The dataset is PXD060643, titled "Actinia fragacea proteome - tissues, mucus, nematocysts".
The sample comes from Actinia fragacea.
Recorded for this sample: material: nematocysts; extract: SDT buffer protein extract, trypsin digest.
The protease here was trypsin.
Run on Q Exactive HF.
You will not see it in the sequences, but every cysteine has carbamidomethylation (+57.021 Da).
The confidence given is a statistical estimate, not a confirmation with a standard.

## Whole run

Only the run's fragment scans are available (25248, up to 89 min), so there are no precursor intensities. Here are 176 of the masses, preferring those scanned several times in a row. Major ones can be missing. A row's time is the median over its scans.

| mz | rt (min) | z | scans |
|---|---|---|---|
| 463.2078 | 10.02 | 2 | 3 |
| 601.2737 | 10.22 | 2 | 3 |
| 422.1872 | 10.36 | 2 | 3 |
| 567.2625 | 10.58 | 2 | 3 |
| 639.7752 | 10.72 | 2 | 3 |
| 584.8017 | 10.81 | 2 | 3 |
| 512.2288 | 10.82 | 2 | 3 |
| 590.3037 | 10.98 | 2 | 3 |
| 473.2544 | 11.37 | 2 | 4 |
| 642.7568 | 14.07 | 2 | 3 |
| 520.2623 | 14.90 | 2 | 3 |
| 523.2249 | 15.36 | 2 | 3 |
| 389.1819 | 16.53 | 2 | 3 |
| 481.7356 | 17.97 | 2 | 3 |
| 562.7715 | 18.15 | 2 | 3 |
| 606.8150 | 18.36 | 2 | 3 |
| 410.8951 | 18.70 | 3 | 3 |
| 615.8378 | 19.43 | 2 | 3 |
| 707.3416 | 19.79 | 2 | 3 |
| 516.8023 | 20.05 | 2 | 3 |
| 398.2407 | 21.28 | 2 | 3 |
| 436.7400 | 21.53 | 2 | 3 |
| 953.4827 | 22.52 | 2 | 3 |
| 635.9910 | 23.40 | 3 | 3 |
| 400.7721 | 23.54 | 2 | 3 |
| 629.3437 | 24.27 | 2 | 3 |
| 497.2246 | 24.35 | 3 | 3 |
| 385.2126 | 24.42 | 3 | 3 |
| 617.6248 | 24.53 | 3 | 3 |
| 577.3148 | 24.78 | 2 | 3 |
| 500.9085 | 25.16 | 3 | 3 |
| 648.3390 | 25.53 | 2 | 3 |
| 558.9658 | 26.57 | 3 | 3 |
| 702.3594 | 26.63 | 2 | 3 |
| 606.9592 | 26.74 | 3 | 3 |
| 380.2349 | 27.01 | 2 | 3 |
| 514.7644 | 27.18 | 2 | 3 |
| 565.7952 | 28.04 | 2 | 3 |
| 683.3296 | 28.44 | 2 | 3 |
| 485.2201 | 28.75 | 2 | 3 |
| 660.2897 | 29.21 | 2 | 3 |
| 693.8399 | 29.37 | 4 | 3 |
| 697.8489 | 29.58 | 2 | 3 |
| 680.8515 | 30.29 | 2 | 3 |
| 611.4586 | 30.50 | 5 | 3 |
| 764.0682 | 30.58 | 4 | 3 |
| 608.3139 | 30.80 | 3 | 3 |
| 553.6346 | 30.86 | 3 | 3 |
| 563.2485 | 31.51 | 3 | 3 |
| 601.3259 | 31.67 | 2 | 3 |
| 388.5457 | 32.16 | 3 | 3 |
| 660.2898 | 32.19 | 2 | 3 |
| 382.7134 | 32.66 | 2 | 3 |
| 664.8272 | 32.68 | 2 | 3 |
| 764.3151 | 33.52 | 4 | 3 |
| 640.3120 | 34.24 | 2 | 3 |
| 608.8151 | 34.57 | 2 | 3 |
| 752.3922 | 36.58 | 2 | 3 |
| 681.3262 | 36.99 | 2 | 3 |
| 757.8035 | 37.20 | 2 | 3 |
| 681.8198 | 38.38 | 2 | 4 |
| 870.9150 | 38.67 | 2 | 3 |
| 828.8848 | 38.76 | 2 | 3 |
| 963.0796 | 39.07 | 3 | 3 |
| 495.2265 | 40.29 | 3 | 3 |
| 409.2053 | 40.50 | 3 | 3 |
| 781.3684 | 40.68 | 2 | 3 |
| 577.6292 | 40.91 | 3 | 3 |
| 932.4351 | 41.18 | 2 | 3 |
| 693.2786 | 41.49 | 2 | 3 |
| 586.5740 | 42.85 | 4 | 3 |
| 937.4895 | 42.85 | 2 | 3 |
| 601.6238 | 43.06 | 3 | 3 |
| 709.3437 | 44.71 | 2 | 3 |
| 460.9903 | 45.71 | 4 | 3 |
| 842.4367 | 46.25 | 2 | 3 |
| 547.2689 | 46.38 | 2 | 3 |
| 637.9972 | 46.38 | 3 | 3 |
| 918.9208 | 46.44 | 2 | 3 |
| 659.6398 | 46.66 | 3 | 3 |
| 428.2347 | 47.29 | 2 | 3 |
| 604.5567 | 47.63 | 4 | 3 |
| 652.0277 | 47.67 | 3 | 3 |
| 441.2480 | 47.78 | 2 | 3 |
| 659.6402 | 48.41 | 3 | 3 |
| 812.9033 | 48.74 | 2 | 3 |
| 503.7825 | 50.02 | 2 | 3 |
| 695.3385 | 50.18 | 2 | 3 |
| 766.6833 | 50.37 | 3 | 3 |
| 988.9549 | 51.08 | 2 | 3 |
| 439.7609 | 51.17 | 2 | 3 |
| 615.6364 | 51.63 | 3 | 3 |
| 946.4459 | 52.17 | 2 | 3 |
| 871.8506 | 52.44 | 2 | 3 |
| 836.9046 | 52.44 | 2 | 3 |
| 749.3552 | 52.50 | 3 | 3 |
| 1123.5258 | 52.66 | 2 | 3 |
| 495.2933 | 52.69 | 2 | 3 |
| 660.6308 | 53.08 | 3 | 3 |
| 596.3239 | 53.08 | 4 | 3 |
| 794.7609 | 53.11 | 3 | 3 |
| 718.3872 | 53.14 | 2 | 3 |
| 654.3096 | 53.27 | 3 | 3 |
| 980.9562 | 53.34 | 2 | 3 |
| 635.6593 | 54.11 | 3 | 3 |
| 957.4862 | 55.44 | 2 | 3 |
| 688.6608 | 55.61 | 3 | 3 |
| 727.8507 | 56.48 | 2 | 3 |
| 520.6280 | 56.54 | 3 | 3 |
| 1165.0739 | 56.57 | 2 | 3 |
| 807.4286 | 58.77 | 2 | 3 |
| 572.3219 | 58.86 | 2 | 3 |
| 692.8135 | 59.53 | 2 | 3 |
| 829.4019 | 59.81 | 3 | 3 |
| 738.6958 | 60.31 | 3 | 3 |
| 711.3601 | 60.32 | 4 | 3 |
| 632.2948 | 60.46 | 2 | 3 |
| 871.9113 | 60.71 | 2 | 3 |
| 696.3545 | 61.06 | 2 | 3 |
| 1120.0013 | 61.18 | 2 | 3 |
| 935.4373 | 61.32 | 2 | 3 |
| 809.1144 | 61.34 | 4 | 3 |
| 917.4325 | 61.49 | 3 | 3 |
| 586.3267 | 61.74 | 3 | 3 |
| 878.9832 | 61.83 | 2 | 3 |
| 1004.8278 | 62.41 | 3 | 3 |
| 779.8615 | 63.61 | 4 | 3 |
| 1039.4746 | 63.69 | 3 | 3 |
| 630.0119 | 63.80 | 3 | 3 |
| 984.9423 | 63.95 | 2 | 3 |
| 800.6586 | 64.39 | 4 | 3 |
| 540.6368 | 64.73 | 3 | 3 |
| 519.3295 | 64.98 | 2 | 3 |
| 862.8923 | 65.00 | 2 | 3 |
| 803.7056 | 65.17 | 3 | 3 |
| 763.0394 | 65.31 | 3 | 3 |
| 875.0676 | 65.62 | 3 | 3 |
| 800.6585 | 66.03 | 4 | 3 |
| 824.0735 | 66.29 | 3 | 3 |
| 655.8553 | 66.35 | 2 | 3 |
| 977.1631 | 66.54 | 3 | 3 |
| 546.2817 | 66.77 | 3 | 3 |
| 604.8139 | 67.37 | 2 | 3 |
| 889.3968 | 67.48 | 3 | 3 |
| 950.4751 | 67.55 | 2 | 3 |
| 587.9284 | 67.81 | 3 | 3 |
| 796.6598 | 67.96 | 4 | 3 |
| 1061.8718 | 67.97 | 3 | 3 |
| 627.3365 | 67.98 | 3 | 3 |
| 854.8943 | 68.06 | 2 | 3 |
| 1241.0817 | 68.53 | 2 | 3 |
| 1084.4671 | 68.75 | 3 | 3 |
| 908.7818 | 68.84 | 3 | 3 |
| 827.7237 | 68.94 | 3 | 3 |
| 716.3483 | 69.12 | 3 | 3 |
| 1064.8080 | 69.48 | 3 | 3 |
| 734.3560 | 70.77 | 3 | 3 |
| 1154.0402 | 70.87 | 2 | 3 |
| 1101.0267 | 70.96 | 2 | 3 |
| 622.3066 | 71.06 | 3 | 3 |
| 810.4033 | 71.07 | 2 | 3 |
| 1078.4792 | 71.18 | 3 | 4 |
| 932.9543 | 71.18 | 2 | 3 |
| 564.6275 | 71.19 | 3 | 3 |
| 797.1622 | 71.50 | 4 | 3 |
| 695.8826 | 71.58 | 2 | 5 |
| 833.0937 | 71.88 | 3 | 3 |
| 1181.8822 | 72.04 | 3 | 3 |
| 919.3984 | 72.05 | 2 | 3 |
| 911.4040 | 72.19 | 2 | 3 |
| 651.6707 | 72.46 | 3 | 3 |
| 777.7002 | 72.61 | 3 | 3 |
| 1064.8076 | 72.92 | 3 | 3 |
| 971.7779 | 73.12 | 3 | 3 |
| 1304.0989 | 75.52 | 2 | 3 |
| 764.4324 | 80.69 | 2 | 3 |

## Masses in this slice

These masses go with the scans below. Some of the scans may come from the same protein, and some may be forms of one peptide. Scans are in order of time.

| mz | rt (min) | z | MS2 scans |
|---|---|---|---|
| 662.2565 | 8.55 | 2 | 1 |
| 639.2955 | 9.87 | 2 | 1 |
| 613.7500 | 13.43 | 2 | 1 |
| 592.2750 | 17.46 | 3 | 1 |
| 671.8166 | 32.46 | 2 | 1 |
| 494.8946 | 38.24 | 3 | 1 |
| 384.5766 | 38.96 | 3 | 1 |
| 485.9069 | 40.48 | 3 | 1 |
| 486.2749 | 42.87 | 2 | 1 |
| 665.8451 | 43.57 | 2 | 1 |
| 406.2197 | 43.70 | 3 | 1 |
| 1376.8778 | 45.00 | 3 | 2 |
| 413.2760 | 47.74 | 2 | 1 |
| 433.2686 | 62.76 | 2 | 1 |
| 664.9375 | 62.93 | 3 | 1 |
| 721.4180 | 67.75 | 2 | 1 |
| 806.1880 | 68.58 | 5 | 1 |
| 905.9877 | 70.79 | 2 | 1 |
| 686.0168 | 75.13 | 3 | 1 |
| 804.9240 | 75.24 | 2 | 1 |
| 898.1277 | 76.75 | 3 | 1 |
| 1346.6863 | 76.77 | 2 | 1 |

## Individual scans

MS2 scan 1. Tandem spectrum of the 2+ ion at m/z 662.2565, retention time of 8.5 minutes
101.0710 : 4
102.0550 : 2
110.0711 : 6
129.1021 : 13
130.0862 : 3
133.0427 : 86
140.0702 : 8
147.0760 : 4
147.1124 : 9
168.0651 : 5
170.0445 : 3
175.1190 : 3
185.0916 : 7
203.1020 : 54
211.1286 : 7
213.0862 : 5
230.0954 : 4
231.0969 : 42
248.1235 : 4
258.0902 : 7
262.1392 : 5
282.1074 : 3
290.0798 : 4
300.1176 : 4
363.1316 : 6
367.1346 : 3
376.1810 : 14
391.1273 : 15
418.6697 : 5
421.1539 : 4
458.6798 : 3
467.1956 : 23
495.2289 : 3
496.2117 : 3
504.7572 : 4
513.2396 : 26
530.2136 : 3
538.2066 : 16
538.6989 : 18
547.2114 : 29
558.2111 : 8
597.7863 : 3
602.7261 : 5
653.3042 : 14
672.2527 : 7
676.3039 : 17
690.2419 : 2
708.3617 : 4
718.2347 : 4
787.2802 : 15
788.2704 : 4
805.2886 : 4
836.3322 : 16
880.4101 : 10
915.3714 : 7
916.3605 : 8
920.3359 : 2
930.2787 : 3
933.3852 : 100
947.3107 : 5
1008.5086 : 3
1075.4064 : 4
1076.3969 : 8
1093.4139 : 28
Suggested sequence: TECPCYHNDK
Estimated probability: 99%
Other candidates: n/a
Annotation: y7 at 933.3852, C(cam) immonium at 133.0427, a2 at 203.1020, b2 at 231.0969, y8 2+ at 547.2114, y8 at 1093.4139, y4 at 513.2396, y7 2+ at 467.1956, y8-NH3 2+ at 538.6989, y5 at 676.3039, y8-H2O 2+ at 538.2066, y6 at 836.3322, b3 at 391.1273, internal PCYHND at 787.2802, y3 at 376.1810, y1-H2O at 129.1021, y1 at 147.1124, y8-NH3 at 1076.3969, y7-NH3 at 916.3605, internal PCYH at 558.2111, internal PCYHN at 672.2527, y7-H2O at 915.3714, internal CP at 258.0902, H immonium at 110.0711, a3 at 363.1316, y2 at 262.1392, b2-H2O at 213.0862, y6 2+ at 418.6697, y9-H2O 2+ at 602.7261, internal CP-CO at 230.0954, y8-H2O at 1075.4064, internal EC at 290.0798, internal PCY at 421.1539, y1-NH3 at 130.0862, internal HND at 367.1346, y4-H2O at 495.2289, y4-NH3 at 496.2117, y7-NH3 2+ at 458.6798, E immonium at 102.0550

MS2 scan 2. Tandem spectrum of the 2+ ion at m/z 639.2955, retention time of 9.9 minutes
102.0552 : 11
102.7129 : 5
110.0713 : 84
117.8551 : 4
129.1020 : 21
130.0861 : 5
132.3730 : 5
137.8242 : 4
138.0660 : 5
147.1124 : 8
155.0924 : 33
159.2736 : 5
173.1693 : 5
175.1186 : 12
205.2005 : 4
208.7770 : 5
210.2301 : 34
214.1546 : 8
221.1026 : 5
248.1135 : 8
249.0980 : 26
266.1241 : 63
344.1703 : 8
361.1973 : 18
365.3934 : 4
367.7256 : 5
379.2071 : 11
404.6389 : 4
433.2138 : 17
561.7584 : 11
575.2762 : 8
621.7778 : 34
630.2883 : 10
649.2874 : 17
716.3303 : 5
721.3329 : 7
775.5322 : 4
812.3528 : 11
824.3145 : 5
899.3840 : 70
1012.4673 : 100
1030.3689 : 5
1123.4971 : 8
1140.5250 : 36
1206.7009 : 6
Suggested sequence: HQISYSEGGSGR
Estimated probability: 99%
Other candidates: n/a
Annotation: y10 at 1012.4673, H immonium at 110.0713, y9 at 899.3840, b2 at 266.1241, y11 at 1140.5250, b2-NH3 at 249.0980, b3-H2O at 361.1973, y5 at 433.2138, y7 at 649.2874, y1 at 175.1186, E immonium at 102.0552, y8 at 812.3528, y11-H2O 2+ at 561.7584, b3 at 379.2071, prec-H2O 2+ at 630.2883, b2-H2O at 248.1135, y11-NH3 at 1123.4971, b6 at 716.3303

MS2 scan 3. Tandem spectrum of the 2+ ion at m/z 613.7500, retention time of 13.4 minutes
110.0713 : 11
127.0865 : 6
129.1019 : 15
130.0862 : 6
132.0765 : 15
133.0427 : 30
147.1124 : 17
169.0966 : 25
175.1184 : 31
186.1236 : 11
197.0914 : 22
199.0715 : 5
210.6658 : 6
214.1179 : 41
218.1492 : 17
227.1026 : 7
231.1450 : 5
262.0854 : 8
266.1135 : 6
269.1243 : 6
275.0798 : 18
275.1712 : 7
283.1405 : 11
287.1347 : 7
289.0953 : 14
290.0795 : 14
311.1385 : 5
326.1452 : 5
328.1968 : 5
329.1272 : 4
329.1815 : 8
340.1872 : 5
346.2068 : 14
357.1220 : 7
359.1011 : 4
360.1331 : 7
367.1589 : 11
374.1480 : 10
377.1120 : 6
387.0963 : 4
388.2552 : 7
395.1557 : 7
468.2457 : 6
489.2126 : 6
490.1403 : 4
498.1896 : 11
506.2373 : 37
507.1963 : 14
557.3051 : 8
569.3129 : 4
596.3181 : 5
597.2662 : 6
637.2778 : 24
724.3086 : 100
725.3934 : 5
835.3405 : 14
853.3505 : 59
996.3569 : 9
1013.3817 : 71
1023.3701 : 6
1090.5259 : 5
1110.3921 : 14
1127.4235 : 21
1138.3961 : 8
Suggested sequence: VNCESMCQAK
Estimated probability: 99%
Other candidates: n/a
Annotation: y6 at 724.3086, y8 at 1013.3817, y7 at 853.3505, b2 at 214.1179, y4 at 506.2373, C(cam) immonium at 133.0427, y5 at 637.2778, b2-NH3 at 197.0914, y9 at 1127.4235, internal NC at 275.0798, y1 at 147.1124, y2 at 218.1492, y1-H2O at 129.1019, y8 2+ at 507.1963, internal CE at 290.0795, y7-H2O at 835.3405, internal CQ at 289.0953, y3 at 346.2068, y9-NH3 at 1110.3921, y8-H2O 2+ at 498.1896, a2 at 186.1236, b3 at 374.1480, y8-NH3 at 996.3569, y3-NH3 at 329.1815, internal CE-CO at 262.0854, internal CQA at 360.1331, b3-NH3 at 357.1220, internal CES at 377.1120, y1-NH3 at 130.0862, y4-NH3 at 489.2126, y3-H2O at 328.1968, internal CES-H2O at 359.1011

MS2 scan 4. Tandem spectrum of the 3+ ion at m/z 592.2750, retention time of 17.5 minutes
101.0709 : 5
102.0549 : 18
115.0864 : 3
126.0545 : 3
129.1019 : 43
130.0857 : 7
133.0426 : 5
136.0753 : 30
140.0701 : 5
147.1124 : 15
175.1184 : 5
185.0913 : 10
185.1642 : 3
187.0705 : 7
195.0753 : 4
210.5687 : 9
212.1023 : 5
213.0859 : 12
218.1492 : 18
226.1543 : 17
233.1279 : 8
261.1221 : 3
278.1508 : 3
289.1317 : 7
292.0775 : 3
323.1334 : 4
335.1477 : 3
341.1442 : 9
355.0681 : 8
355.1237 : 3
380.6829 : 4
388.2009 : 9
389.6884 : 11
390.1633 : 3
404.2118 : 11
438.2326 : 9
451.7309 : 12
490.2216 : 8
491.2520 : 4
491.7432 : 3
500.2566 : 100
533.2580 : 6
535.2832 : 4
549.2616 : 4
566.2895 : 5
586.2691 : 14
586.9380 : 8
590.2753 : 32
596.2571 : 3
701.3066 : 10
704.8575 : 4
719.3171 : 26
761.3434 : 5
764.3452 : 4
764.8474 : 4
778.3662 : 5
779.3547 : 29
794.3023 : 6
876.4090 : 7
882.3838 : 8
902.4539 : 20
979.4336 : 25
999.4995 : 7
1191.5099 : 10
Suggested sequence: QTEPKPDPYEGEGEAK
Estimated probability: 99%
Other candidates: n/a
Annotation: y1-H2O at 129.1019, y6 at 590.2753, Y immonium at 136.0753, b7-NH3 at 779.3547, y7 at 719.3171, y9 at 979.4336, y2 at 218.1492, E immonium at 102.0549, internal PK at 226.1543, y1 at 147.1124, prec-H2O 3+ at 586.2691, b2-NH3 at 213.0859, y4 at 404.2118, b7-H2O 2+ at 389.6884, y11 at 1191.5099, y7-H2O at 701.3066, b3-H2O at 341.1442, internal PKPD at 438.2326, internal PY-CO at 233.1279, y8 at 882.3838, y9 2+ at 490.2216, internal EG at 187.0705, b8-NH3 at 876.4090, y1-NH3 at 130.0857, y5 at 533.2580, a1 at 101.0709, b5-H2O at 566.2895, b2-H2O at 212.1023, b7-H2O at 778.3662, internal PKPDP at 535.2832, y14-NH3 2+ at 764.8474, y14-H2O 2+ at 764.3452, y11 2+ at 596.2571, internal PYE at 390.1633, internal PY at 261.1221

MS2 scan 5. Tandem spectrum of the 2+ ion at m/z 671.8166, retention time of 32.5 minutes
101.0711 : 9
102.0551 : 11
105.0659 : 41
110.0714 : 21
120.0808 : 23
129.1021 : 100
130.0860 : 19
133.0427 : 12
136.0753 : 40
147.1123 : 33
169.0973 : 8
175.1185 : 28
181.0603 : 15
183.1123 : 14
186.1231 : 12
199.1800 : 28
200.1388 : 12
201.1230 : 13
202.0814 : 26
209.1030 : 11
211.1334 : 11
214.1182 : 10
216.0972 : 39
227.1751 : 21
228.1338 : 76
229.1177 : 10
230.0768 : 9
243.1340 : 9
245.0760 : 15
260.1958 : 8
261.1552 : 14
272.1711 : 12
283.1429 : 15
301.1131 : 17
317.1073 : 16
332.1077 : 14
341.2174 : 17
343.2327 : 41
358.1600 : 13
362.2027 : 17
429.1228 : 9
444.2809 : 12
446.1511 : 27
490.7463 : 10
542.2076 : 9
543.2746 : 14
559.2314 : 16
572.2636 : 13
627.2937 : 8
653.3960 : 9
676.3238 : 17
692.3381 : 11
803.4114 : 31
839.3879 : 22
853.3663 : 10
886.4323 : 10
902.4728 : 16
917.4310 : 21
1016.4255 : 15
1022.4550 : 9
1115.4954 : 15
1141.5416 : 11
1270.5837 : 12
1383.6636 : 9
Suggested sequence: no confident match

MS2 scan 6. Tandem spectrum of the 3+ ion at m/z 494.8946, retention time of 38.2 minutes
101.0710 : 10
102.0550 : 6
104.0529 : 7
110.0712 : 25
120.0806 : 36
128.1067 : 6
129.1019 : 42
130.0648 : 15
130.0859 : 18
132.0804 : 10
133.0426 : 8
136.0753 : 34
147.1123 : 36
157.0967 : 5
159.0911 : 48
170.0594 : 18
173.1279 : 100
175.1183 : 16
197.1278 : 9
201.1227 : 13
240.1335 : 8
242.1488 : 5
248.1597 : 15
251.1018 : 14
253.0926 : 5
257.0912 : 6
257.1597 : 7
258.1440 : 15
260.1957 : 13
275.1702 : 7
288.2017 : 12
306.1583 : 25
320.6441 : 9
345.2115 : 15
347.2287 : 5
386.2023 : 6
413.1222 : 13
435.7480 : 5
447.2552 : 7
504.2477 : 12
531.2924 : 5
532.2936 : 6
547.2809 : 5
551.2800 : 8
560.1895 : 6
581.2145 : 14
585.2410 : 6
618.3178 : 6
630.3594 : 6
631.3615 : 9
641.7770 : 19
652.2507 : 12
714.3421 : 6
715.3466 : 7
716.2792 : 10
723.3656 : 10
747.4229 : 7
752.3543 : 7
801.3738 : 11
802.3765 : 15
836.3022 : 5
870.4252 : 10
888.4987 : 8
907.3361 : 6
Suggested sequence: SICDHFFEAQTK
Estimated probability: 99%
Other candidates: n/a
Annotation: a2 at 173.1279, y1-H2O at 129.1019, F immonium at 120.0806, y1 at 147.1123, H immonium at 110.0712, y10 2+ at 641.7770, y1-NH3 at 130.0859, y2 at 248.1597, internal CDH at 413.1222, b2 at 201.1227, y8 2+ at 504.2477, y6 at 723.3656, y7 at 870.4252, Q immonium at 101.0710, C(cam) immonium at 133.0426, y4 at 447.2552, E immonium at 102.0550, internal CDHF at 560.1895

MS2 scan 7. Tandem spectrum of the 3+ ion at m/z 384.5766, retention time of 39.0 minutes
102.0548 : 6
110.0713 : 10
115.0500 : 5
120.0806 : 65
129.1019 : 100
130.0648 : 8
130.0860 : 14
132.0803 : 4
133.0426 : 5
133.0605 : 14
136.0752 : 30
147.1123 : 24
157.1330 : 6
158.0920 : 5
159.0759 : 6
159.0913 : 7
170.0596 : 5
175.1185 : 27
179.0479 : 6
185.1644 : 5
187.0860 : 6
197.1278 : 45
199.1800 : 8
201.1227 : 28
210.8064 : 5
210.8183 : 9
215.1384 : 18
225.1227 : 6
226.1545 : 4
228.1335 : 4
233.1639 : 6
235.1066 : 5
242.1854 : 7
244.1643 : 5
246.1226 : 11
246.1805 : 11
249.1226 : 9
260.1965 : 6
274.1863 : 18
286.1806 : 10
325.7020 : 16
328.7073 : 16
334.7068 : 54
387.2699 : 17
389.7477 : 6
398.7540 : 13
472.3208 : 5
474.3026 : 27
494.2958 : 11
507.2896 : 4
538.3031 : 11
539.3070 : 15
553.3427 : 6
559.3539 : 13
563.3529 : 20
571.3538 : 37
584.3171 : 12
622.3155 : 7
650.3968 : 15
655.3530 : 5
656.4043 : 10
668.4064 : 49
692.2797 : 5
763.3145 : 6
Suggested sequence: ELIKPPSIVR
Estimated probability: 99%
Other candidates: n/a
Annotation: y6 2+ at 334.7068, y6 at 668.4064, y5 at 571.3538, y4 at 474.3026, y1 at 175.1185, b5-H2O at 563.3529, y2 at 274.1863, a2 at 215.1384, y3 at 387.2699, y6-H2O 2+ at 325.7020, y6-H2O at 650.3968, y7 2+ at 398.7540, internal PPSIV at 494.2958, y5 2+ at 286.1806, b2-H2O at 225.1227, y5-H2O at 553.3427, y7-H2O 2+ at 389.7477, a1 at 102.0548, y1-NH3 at 158.0920

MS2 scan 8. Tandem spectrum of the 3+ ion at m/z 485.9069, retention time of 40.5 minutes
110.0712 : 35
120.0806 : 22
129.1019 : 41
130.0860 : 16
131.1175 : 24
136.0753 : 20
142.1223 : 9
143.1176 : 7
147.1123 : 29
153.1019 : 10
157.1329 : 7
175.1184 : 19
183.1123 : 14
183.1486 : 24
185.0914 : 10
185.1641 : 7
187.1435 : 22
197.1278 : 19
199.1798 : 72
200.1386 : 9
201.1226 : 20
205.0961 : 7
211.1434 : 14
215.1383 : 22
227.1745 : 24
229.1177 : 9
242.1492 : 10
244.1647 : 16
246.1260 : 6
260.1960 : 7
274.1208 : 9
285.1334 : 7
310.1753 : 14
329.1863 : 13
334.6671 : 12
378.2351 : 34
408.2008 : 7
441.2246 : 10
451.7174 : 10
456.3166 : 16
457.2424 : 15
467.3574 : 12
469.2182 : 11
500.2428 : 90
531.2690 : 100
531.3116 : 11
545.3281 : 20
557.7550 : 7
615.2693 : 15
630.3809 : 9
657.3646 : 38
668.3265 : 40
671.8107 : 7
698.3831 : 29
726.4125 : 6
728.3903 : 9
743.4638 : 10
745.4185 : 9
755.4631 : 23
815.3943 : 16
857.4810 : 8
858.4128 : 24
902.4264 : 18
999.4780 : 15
Suggested sequence: LLDDPSFHPCVR
Estimated probability: 99%
Other candidates: n/a
Annotation: y4 at 531.2690, y8 2+ at 500.2428, a2 at 199.1798, y5 at 668.3265, H immonium at 110.0712, b2 at 227.1745, F immonium at 120.0806, internal LD-CO at 201.1226, y1 at 175.1184, y7 at 902.4264, y6 at 815.3943, y10 2+ at 615.2693, y8 at 999.4780, y5 2+ at 334.6671, internal PSFH at 469.2182, y7 2+ at 451.7174, internal PS at 185.0914, internal LD at 229.1177, y9 2+ at 557.7550, y6 2+ at 408.2008, internal FH at 285.1334, y11 2+ at 671.8107

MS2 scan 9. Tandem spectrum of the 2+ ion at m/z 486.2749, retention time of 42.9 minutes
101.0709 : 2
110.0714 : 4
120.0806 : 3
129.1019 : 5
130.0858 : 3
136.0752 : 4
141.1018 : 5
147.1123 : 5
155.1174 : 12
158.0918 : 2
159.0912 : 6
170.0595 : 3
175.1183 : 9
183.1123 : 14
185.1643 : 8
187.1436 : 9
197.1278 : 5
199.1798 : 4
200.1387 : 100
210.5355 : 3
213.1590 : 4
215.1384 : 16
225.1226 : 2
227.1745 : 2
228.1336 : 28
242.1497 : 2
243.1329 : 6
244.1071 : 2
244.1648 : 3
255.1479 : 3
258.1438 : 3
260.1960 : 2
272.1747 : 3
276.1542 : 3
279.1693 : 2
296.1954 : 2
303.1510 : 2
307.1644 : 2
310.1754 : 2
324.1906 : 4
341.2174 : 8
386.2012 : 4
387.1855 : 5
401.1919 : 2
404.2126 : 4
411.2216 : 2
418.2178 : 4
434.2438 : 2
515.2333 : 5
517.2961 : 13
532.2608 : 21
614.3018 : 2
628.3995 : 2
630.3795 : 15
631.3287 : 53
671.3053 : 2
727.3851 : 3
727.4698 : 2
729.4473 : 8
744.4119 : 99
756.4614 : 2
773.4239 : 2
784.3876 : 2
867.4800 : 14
Suggested sequence: NIIVNGWR
Estimated probability: 99%
Other candidates: n/a
Annotation: a2 at 200.1387, y6 at 744.4119, y5 at 631.3287, b2 at 228.1336, y4 at 532.2608, y1 at 175.1183, internal IV-CO at 185.1643, b3 at 341.2174, W immonium at 159.0912, y4-NH3 at 515.2333, y3 at 418.2178, internal II-CO at 199.1798, internal IV at 213.1590, b3-NH3 at 324.1906, y6-NH3 at 727.3851, internal II at 227.1745, y1-NH3 at 158.0918, y3-NH3 at 401.1919, y5-NH3 at 614.3018, internal GW at 244.1071

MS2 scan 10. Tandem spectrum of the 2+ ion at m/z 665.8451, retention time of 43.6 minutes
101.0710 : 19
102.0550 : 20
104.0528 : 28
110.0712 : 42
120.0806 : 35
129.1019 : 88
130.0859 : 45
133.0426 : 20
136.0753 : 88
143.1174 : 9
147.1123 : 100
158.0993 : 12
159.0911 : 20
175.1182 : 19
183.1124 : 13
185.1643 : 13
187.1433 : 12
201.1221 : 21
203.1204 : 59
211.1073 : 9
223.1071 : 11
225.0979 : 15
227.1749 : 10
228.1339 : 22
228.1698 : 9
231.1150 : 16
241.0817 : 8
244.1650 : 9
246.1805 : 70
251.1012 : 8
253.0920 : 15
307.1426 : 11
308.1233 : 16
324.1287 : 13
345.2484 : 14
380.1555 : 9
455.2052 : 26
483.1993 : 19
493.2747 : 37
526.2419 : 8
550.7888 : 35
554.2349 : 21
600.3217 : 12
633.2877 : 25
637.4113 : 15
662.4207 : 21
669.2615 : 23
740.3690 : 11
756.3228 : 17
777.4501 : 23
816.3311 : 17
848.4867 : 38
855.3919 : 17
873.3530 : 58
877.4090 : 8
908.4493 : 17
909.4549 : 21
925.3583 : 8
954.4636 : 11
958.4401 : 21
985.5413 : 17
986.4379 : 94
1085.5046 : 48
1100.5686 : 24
Suggested sequence: MVDHADFGLVVK
Estimated probability: 99%
Other candidates: n/a
Annotation: y1 at 147.1123, b9 at 986.4379, y1-H2O at 129.1019, y2 at 246.1805, a2 at 203.1204, b8 at 873.3530, b10 at 1085.5046, y1-NH3 at 130.0859, H immonium at 110.0712, y8 at 848.4867, y9 2+ at 493.2747, y10 2+ at 550.7888, F immonium at 120.0806, M immonium at 104.0528, a4 at 455.2052, y10 at 1100.5686, b6 at 669.2615, y7 at 777.4501, a9 at 958.4401, y6 at 662.4207, b5 at 554.2349, b4 at 483.1993, b7 at 816.3311, y9 at 985.5413, b2 at 231.1150, internal DH-CO at 225.0979, internal DH at 253.0920, y3 at 345.2484, internal DHA at 324.1287, y11 2+ at 600.3217, y2-H2O at 228.1698, a5 at 526.2419

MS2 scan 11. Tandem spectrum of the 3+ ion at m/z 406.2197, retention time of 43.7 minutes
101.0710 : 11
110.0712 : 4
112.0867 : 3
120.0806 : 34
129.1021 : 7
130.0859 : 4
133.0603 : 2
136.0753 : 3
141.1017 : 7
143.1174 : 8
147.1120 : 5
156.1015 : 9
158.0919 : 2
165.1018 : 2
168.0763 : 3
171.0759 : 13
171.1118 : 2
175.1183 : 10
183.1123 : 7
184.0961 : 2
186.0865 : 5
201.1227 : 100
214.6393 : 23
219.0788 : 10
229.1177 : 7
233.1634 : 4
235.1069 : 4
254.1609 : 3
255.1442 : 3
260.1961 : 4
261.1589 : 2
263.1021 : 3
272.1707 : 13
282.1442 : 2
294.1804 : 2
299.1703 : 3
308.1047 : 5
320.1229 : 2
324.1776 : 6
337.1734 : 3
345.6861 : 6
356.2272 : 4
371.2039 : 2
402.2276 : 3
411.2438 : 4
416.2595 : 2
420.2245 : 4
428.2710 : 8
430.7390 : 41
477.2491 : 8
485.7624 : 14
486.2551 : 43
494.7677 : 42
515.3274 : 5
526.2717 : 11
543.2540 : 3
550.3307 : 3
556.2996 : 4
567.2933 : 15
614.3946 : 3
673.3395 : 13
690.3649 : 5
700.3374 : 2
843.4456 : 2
Suggested sequence: DIQGIFDRPR
Estimated probability: 99%
Other candidates: n/a
Annotation: a2 at 201.1227, y8-NH3 2+ at 486.2551, y8 2+ at 494.7677, y7 2+ at 430.7390, F immonium at 120.0806, y3 2+ at 214.6393, y8-H2O 2+ at 485.7624, y2 at 272.1707, y5-NH3 at 673.3395, y4-NH3 at 526.2717, Q immonium at 101.0710, y1 at 175.1183, y3 at 428.2710, internal GI-CO at 143.1174, b2 at 229.1177, y5 2+ at 345.6861, internal QG at 186.0865, y5 at 690.3649, internal FD-CO at 235.1069, y3-NH3 at 411.2438, internal IF-CO at 233.1634, y6 2+ at 402.2276, R-NH3 immonium at 112.0867, internal IQG at 299.1703, y2-NH3 at 255.1442, y5-NH3 2+ at 337.1734, y2-H2O at 254.1609, internal FD at 263.1021, y7-NH3 at 843.4456, internal IF at 261.1589, y1-NH3 at 158.0919, internal GI at 171.1118

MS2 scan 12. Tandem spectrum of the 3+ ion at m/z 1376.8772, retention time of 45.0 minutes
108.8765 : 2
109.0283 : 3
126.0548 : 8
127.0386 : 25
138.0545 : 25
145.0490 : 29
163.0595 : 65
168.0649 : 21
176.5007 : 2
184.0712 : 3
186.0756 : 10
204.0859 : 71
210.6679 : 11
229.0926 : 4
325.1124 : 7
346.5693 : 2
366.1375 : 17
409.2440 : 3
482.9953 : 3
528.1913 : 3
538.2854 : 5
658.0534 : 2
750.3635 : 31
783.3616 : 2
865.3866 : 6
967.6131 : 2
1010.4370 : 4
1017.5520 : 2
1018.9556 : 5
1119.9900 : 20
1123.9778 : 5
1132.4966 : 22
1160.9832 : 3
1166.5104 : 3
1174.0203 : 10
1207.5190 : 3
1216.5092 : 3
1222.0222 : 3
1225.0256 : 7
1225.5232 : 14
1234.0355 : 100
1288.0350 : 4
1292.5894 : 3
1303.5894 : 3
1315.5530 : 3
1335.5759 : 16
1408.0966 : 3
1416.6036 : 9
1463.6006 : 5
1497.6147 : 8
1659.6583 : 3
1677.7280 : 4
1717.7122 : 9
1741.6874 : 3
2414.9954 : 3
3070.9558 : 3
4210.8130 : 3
Suggested sequence: NNPN(HexNAc2Hex9)FTICHDSVDPDEYVK
Estimated probability: 90%
Other candidates: n/a
Annotation: Y1 2+ at 1234.0355, HexNAc oxonium at 204.0859, y6 at 750.3635, HexNAc fragment oxonium at 138.0545, Y0 2+ at 1132.4966, HexNAc-2H2O oxonium at 168.0649, HexHexNAc oxonium at 366.1375, Y2 2+ at 1335.5759, HexNAc-H2O oxonium at 186.0756, Y3 2+ at 1416.6036, b13-NH3 at 1497.6147, y7 at 865.3866, y4 at 538.2854, y12 at 1463.6006, b2 at 229.0926, y14 at 1677.7280, y11 at 1303.5894, y3 at 409.2440, y10 at 1166.5104, Hex2HexNAc oxonium at 528.1913

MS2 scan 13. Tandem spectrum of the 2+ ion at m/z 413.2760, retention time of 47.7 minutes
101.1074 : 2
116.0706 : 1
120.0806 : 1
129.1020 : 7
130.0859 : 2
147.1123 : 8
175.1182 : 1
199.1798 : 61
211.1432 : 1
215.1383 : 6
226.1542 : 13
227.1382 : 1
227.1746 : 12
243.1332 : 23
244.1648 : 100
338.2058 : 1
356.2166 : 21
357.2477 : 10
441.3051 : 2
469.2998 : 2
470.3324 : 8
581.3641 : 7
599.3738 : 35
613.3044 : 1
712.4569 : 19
Suggested sequence: IIELLPK
Estimated probability: 98%
Other candidates: n/a
Annotation: y2 at 244.1648, a2 at 199.1798, y5 at 599.3738, internal IE at 243.1332, b3 at 356.2166, y6 at 712.4569, y2-H2O at 226.1542, b2 at 227.1746, y3 at 357.2477, y1 at 147.1123, y4 at 470.3324, y1-H2O at 129.1020, y5-H2O at 581.3641, internal IE-CO at 215.1383, a4 at 441.3051, b4 at 469.2998, y1-NH3 at 130.0859, K immonium at 101.1074, b3-H2O at 338.2058, internal LP at 211.1432, y2-NH3 at 227.1382

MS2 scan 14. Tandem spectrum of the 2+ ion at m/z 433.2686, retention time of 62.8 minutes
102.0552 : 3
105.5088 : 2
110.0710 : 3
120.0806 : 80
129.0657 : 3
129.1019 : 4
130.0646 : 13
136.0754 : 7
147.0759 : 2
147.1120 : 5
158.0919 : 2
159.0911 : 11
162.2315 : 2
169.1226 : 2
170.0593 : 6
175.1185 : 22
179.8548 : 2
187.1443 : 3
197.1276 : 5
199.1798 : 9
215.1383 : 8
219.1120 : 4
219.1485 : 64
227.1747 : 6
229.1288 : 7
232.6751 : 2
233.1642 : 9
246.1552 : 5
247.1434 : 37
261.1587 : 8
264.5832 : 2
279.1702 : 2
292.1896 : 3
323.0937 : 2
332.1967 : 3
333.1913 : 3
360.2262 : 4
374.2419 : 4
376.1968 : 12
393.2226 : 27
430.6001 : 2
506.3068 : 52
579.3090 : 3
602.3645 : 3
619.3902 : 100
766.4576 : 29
Suggested sequence: VFLIFAR
Estimated probability: 99%
Other candidates: n/a
Annotation: y5 at 619.3902, F immonium at 120.0806, a2 at 219.1485, y4 at 506.3068, b2 at 247.1434, y6 at 766.4576, y3 at 393.2226, y1 at 175.1185, y3-NH3 at 376.1968, internal LI-CO at 199.1798, internal FL-CO at 233.1642, internal FL at 261.1587, y2-NH3 at 229.1288, internal LI at 227.1747, y2 at 246.1552, b3 at 360.2262, internal FA at 219.1120, internal FLI at 374.2419, internal IFA at 332.1967, b5-H2O at 602.3645, y1-NH3 at 158.0919

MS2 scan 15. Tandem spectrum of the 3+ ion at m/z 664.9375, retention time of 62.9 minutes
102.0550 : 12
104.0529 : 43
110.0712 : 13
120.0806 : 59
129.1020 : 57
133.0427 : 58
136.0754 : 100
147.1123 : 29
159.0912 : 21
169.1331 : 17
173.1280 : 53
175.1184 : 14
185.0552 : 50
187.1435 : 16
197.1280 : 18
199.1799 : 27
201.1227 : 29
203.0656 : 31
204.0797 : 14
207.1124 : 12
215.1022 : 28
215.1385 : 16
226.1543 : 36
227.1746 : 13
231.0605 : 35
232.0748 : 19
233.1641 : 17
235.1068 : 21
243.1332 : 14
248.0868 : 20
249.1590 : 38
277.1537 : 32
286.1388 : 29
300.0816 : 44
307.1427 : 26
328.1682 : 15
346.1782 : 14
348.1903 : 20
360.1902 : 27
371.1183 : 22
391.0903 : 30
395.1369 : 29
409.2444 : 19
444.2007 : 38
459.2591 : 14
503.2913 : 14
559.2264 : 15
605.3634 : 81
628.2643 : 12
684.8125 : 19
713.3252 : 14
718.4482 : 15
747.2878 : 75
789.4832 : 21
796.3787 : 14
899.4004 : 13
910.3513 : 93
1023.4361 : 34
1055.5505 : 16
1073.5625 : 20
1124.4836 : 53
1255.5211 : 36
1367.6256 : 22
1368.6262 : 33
Suggested sequence: DDCAYLMTLYGMDHCK
Estimated probability: 75%
Other candidates: n/a
Annotation: Y immonium at 136.0754, y7 at 910.3513, y6 at 747.2878, C(cam) immonium at 133.0427, y1-H2O at 129.1020, y9 at 1124.4836, M immonium at 104.0529, y3 at 444.2007, y10 at 1255.5211, b2 at 231.0605, y8 at 1023.4361, a2 at 203.0656, b3 at 391.0903, internal CAY at 395.1369, y1 at 147.1123, y2 at 307.1427, internal AYL at 348.1903, y11 2+ at 684.8125, internal LMT-H2O at 328.1682, y4 at 559.2264, internal LMTL at 459.2591, internal LMT at 346.1782, H immonium at 110.0712, y10 2+ at 628.2643

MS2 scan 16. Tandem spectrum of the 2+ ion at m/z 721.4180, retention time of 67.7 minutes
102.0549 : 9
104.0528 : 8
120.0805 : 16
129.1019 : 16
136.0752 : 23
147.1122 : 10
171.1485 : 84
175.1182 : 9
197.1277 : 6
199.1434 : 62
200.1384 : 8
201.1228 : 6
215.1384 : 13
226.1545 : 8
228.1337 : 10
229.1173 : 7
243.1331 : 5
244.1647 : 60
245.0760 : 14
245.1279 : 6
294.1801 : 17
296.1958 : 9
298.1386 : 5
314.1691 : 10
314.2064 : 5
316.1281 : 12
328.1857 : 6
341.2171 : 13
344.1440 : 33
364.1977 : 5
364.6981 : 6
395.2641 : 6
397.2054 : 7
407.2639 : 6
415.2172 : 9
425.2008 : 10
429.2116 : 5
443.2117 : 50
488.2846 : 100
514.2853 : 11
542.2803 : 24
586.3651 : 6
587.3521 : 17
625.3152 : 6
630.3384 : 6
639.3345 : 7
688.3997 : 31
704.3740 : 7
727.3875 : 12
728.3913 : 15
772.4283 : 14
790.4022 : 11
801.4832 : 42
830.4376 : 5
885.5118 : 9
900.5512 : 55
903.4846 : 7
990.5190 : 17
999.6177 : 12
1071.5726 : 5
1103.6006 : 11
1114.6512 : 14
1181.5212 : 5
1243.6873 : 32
Suggested sequence: VVEDVVITVPFPK
Estimated probability: 99%
Other candidates: n/a
Annotation: y4 at 488.2846, a2 at 171.1485, b2 at 199.1434, y2 at 244.1647, y8 at 900.5512, b4 at 443.2117, y7 at 801.4832, internal VED at 344.1440, y11 at 1243.6873, y6 at 688.3997, b5 at 542.2803, y5 at 587.3521, y1-H2O at 129.1019, F immonium at 120.0805, y10 at 1114.6512, internal ED at 245.0760, internal IT at 215.1384, y9 at 999.6177, a5 at 514.2853, b4-H2O at 425.2008, internal DVV at 314.1691, y1 at 147.1122, E immonium at 102.0549, a4 at 415.2172, internal VIT-H2O at 296.1958, y2-H2O at 226.1545, internal VE at 229.1173, b3 at 328.1857, internal TV at 201.1228, internal PF at 245.1279, internal VP at 197.1277, internal VIT at 314.2064
Apparently also in the isolation window: ELEDALADLNIAR [z=2] - y1 at 175.1182, b2 at 243.1331, y5 at 586.3651, y7 at 772.4283, y8 at 885.5118, y10 at 1071.5726

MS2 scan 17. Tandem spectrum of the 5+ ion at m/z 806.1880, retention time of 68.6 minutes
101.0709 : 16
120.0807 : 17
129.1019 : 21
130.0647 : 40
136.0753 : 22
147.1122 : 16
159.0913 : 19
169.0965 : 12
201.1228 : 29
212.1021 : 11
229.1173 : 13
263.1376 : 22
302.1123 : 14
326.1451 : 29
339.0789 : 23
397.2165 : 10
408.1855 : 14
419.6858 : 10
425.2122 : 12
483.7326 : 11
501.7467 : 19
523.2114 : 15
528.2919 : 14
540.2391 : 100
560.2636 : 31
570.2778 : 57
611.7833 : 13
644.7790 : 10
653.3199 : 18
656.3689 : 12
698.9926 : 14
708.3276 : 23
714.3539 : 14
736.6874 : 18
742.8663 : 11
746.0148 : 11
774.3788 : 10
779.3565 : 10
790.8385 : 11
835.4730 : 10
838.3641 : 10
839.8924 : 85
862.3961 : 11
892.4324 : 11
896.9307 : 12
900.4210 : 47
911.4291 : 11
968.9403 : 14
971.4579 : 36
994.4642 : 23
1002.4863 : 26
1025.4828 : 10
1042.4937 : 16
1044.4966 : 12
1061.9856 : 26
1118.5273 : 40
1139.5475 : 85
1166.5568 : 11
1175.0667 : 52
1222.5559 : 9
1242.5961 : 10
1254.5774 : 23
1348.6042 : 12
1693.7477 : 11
Suggested sequence: QEMPSIREVGDHVIVQTSDNIFIYWDGYENVMIK as its M+1 isotope
Estimated probability: 30%
Other candidates: QEMPSIREVGDHVIVQTSDNIFIYWDGYEN(deam)VMIK 5%
The 1 Da shift has two readings: isotope or deamidation.
Annotation (top candidate): b21 2+ at 1175.0667, b20 2+ at 1118.5273, b8 at 971.4579, y10 at 1254.5774, Y immonium at 136.0753, y1-H2O at 129.1019, W immonium at 159.0913, F immonium at 120.0807, a1 at 101.0709, y1 at 147.1122, b21-NH3 2+ at 1166.5568, b20 3+ at 746.0148, b11 at 1242.5961

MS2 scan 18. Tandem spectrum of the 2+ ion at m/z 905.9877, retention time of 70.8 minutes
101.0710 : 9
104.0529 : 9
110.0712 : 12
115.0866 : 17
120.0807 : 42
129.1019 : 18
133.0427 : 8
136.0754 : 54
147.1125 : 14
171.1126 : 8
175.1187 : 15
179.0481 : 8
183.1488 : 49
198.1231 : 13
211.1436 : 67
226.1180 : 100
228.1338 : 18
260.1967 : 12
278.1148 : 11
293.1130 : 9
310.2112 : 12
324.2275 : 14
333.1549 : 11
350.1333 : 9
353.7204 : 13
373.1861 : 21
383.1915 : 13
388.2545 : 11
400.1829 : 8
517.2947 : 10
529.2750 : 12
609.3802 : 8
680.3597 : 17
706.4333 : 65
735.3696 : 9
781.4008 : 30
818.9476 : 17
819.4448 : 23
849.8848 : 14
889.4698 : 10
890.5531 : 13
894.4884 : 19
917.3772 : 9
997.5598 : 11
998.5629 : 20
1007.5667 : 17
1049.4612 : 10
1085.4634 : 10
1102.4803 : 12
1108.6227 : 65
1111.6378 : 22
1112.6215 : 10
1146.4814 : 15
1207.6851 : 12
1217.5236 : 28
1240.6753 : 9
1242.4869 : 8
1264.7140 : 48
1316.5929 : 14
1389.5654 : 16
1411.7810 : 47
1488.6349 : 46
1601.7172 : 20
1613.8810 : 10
Suggested sequence: SSPQFGVTLLTYEQLK
Estimated probability: 99%
Other candidates: n/a
Annotation: y9 at 1108.6227, Y immonium at 136.0754, y11 at 1264.7140, y12 at 1411.7810, F immonium at 120.0807, y6 at 781.4008, y14 2+ isotope at 819.4448, internal PQF at 373.1861, y7 at 894.4884, y1-H2O at 129.1019, y8 at 1007.5667, y5 at 680.3597, y14 2+ at 818.9476, y1 at 147.1125, y2 at 260.1967, internal PQFGV at 529.2750, y10 at 1207.6851, y3 at 388.2545, internal QFG at 333.1549, y4 at 517.2947, Q immonium at 101.0710, b4 at 400.1829

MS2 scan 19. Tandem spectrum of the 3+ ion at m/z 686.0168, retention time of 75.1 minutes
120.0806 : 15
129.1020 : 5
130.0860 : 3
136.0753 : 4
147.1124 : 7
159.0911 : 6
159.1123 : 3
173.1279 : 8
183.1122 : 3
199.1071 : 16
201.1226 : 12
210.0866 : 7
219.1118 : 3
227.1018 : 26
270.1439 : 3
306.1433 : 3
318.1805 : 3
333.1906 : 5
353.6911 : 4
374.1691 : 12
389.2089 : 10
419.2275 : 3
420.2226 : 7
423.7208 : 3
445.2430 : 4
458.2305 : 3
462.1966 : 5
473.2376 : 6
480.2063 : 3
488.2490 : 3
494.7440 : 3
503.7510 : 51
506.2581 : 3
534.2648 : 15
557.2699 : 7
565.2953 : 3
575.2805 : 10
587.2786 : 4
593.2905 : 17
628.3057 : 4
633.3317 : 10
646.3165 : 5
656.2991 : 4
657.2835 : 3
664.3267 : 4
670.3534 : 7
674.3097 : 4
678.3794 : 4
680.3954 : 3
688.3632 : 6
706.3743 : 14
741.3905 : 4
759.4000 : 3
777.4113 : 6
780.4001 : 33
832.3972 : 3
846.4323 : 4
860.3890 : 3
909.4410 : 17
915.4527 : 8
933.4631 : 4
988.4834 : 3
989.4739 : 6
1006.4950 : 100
Suggested sequence: LSSTGFIASSVPEFVNSWK
Estimated probability: 99%
Other candidates: n/a
Annotation: y8 at 1006.4950, y8 2+ at 503.7510, y6 at 780.4001, internal PE at 227.1018, y7 at 909.4410, b6 at 593.2905, internal PE-CO at 199.1071, y4 at 534.2648, F immonium at 120.0806, b7 at 706.3743, internal PEF at 374.1691, b2 at 201.1226, y5 at 633.3317, b6-H2O at 575.2805, a2 at 173.1279, y3 at 420.2226, y1 at 147.1124, W immonium at 159.0911, b7-H2O at 688.3632, internal VPEF at 473.2376, y8-NH3 at 989.4739, b8 at 777.4113, y2 at 333.1906, y1-H2O at 129.1020, internal PEFVNS at 674.3097, b10-H2O at 933.4631, b9-H2O at 846.4323, internal PEFVN at 587.2786, a7 at 678.3794, internal TGF at 306.1433, y8-H2O at 988.4834, y8-H2O 2+ at 494.7440, a6 at 565.2953, b3-H2O at 270.1439, b8-H2O at 759.4000, internal GFI at 318.1805, b2-H2O at 183.1122, y1-NH3 at 130.0860, internal TGFI at 419.2275

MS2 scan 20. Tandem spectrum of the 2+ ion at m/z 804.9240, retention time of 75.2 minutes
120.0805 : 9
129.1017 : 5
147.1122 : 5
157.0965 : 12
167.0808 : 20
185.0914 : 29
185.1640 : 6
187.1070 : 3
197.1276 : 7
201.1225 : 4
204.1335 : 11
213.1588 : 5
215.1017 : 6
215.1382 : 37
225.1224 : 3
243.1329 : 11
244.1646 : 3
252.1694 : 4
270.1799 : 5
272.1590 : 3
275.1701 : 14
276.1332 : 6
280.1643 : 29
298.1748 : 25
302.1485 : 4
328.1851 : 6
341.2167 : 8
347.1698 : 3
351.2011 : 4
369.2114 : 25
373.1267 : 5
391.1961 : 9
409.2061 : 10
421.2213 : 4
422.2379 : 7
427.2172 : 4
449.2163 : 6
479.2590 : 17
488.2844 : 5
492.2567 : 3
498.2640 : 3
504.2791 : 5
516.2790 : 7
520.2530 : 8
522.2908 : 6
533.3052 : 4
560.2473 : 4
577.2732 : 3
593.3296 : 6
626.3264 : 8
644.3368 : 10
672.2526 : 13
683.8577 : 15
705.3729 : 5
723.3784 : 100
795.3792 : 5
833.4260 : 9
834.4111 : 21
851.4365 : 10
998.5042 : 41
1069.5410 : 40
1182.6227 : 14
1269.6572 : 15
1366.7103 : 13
Suggested sequence: no peptide assigned

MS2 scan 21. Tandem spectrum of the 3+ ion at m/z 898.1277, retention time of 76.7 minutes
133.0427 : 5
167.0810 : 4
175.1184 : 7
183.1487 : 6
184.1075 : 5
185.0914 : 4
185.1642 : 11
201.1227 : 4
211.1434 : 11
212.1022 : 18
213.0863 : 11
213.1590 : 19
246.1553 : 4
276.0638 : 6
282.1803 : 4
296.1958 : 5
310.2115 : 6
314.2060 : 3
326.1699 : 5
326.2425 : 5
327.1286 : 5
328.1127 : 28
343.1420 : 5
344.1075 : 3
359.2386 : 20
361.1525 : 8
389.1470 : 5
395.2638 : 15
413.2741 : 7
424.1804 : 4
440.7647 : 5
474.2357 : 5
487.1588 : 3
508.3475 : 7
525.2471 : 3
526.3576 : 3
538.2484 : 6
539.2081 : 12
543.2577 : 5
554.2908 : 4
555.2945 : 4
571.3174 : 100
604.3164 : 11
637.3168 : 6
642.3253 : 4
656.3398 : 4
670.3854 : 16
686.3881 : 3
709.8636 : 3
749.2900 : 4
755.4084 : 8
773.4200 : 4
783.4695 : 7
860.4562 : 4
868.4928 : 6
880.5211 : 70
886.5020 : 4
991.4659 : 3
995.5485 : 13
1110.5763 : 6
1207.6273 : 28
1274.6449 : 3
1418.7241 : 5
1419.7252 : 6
Suggested sequence: VLLSICSLLCDPNPDDPLVPDIAR
Estimated probability: 99%
Other candidates: n/a
Annotation: y5 at 571.3174, y8 at 880.5211, y11 at 1207.6273, internal PDD at 328.1127, y3 at 359.2386, b2 at 213.1590, internal PN at 212.1022, y6 at 670.3854, b4-H2O at 395.2638, y9 at 995.5485, internal PNPDD at 539.2081, y11 2+ at 604.3164, internal PL at 211.1434, a2 at 185.1642, internal DP at 213.0863, b7-H2O at 755.4084, internal SIC at 361.1525, b4 at 413.2741, b5-H2O at 508.3475, y7 at 783.4695, y1 at 175.1184, b8-H2O at 868.4928, y10 at 1110.5763, internal PDDPLV at 637.3168, internal CD at 276.0638, y13 isotope at 1419.7252, internal PDDPL at 538.2484, internal PL-CO at 183.1487, internal PLV at 310.2115, y8 2+ at 440.7647, internal LSIC at 474.2357, b3 at 326.2425, internal DPL at 326.1699, y13 at 1418.7241, internal LLS-H2O at 296.1958, internal PN-CO at 184.1075, internal SIC-H2O at 343.1420, internal LCD at 389.1470, C(cam) immonium at 133.0427, internal DPN at 327.1286, b8 at 886.5020, b7 at 773.4200, y2 at 246.1553, y5-NH3 at 554.2908, internal LS at 201.1227, internal DP-CO at 185.0914, internal DPNP at 424.1804, b6 at 686.3881, y13 2+ at 709.8636, internal LLS at 314.2060, internal CDPN at 487.1588, b5 at 526.3576, b11 at 1274.6449

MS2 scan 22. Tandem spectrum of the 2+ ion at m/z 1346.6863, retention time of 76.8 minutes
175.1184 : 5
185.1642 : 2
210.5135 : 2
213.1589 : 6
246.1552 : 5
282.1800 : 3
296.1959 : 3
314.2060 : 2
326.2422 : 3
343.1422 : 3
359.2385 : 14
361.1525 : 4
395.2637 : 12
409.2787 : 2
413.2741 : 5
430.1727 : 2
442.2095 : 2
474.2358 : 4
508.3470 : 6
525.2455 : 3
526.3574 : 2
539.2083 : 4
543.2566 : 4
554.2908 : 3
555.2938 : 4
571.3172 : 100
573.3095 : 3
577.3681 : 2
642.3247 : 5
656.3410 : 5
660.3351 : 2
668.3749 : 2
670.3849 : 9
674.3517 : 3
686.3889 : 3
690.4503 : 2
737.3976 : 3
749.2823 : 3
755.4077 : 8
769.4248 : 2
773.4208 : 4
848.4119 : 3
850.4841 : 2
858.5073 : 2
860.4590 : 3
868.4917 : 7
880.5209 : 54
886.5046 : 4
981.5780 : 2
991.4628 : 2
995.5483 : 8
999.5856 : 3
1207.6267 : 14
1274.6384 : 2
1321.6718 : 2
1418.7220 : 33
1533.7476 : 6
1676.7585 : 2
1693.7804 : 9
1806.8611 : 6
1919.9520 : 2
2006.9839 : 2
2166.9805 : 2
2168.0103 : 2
Same neutral mass as scan 21, at another charge and at about the same time. The peaks in common include that scan's y2, y3, y5, y6, y8, y9, y11 and y13.
Suggested sequence: VLLSICSLLCDPNPDDPLVPDIAR
Estimated probability: 99%
Other candidates: n/a
Annotation: y5 at 571.3172, y8 at 880.5209, y13 at 1418.7220, y3 at 359.2385, y11 at 1207.6267, b4-H2O at 395.2637, y6 at 670.3849, y15 at 1693.7804, y9 at 995.5483, b7-H2O at 755.4077, b8-H2O at 868.4917, y14 at 1533.7476, y16 at 1806.8611, b2 at 213.1589, b5-H2O at 508.3470, y1 at 175.1184, b4 at 413.2741, y2 at 246.1552, internal SIC at 361.1525, internal PNPDD at 539.2083, b8 at 886.5046, b7 at 773.4208, internal LSIC at 474.2358, b6 at 686.3889, internal SIC-H2O at 343.1422, internal LLS-H2O at 296.1959, b3 at 326.2422, b9 at 999.5856, y5-NH3 at 554.2908, b11 at 1274.6384, b5 at 526.3574, a2 at 185.1642, b9-H2O at 981.5780, b6-H2O at 668.3749, y12 at 1321.6718, y17 at 1919.9520, y18 at 2006.9839, internal LLS at 314.2060, y15-NH3 at 1676.7585, a8 at 858.5073

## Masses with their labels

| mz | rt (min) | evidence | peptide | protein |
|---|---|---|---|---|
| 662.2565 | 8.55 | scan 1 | TECPCYHNDK | Mucin-5AC-like (A0A6P8HLS4) |
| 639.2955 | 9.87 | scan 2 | HQISYSEGGSGR | AP-3 complex subunit mu-1-like (A0A6P8HZR8) |
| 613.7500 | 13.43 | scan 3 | VNCESMCQAK | Mucin-5AC-like (A0A6P8HLS4) |
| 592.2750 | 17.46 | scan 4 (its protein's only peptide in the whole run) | QTEPKPDPYEGEGEAK | Sialin (A0A6P8HZF8) (rests on one peptide) |
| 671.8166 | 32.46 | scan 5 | unlabelled | - |
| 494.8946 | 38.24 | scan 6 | SICDHFFEAQTK | AP-3 complex subunit mu-1-like (A0A6P8HZR8) |
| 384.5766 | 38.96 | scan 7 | ELIKPPSIVR | AP-3 complex subunit mu-1-like (A0A6P8HZR8) |
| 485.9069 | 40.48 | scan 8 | LLDDPSFHPCVR | AP-3 complex subunit mu-1-like (A0A6P8HZR8) |
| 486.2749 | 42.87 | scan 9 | NIIVNGWR | Mucin-5AC-like (A0A6P8HLS4) |
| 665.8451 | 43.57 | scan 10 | MVDHADFGLVVK | Mucin-5AC-like (A0A6P8HLS4) |
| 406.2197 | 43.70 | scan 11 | DIQGIFDRPR | Cytochrome P450 20A1-like (A0A6P8J5B6) |
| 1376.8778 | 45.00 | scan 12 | NNPN(HexNAc2Hex9)FTICHDSVDPDEYVK | Mucin-5AC-like (A0A6P8HLS4) |
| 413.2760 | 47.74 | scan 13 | IIELLPK | Mucin-5AC-like (A0A6P8HLS4) |
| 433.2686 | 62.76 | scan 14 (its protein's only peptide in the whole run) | VFLIFAR | Ferric-chelate reductase 1-like (A0A6P8H4P4) (rests on one peptide) |
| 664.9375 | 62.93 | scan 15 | DDCAYLMTLYGMDHCK (uncertain) | - |
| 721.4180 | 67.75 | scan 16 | VVEDVVITVPFPK | AP-3 complex subunit mu-1-like (A0A6P8HZR8) |
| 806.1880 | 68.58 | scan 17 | QEMPSIREVGDHVIVQTSDNIFIYWDGYENVMIK as its M+1 isotope (only a guess) | Mucin-5AC-like (A0A6P8HLS4), if the peptide is right |
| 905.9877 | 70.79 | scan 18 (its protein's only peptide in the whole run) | SSPQFGVTLLTYEQLK | Calcium-binding mitochondrial carrier protein Aralar1-like isoform X1 (A0A6P8J4H7) (rests on one peptide) |
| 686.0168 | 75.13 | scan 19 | LSSTGFIASSVPEFVNSWK | Mucin-5AC-like (A0A6P8HLS4) |
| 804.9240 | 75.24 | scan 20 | unlabelled | - |
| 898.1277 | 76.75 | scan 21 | VLLSICSLLCDPNPDDPLVPDIAR | E2 ubiquitin-conjugating enzyme (A0A6P8IBK8) |
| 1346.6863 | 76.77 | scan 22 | VLLSICSLLCDPNPDDPLVPDIAR | E2 ubiquitin-conjugating enzyme (A0A6P8IBK8) |

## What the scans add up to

- Scans 1, 3, 9, 10, 12, 13 and 19: 7 peptides of Mucin-5AC-like (LOC116293413, A0A6P8HLS4, Actinia tenebrosa). These scans cover residues 608-614, 1179-1186, 1260-1269, 1296-1305, 1419-1430, 1557-1575 and 1608-1626 of its 1848 residues. Scan 17 may belong here too.
- Scans 2, 6, 7, 8 and 16: 5 peptides of AP-3 complex subunit mu-1-like (LOC116297723, A0A6P8HZR8, Actinia tenebrosa). These scans cover residues 27-38, 132-141, 227-238, 277-288 and 302-314 of its 416 residues.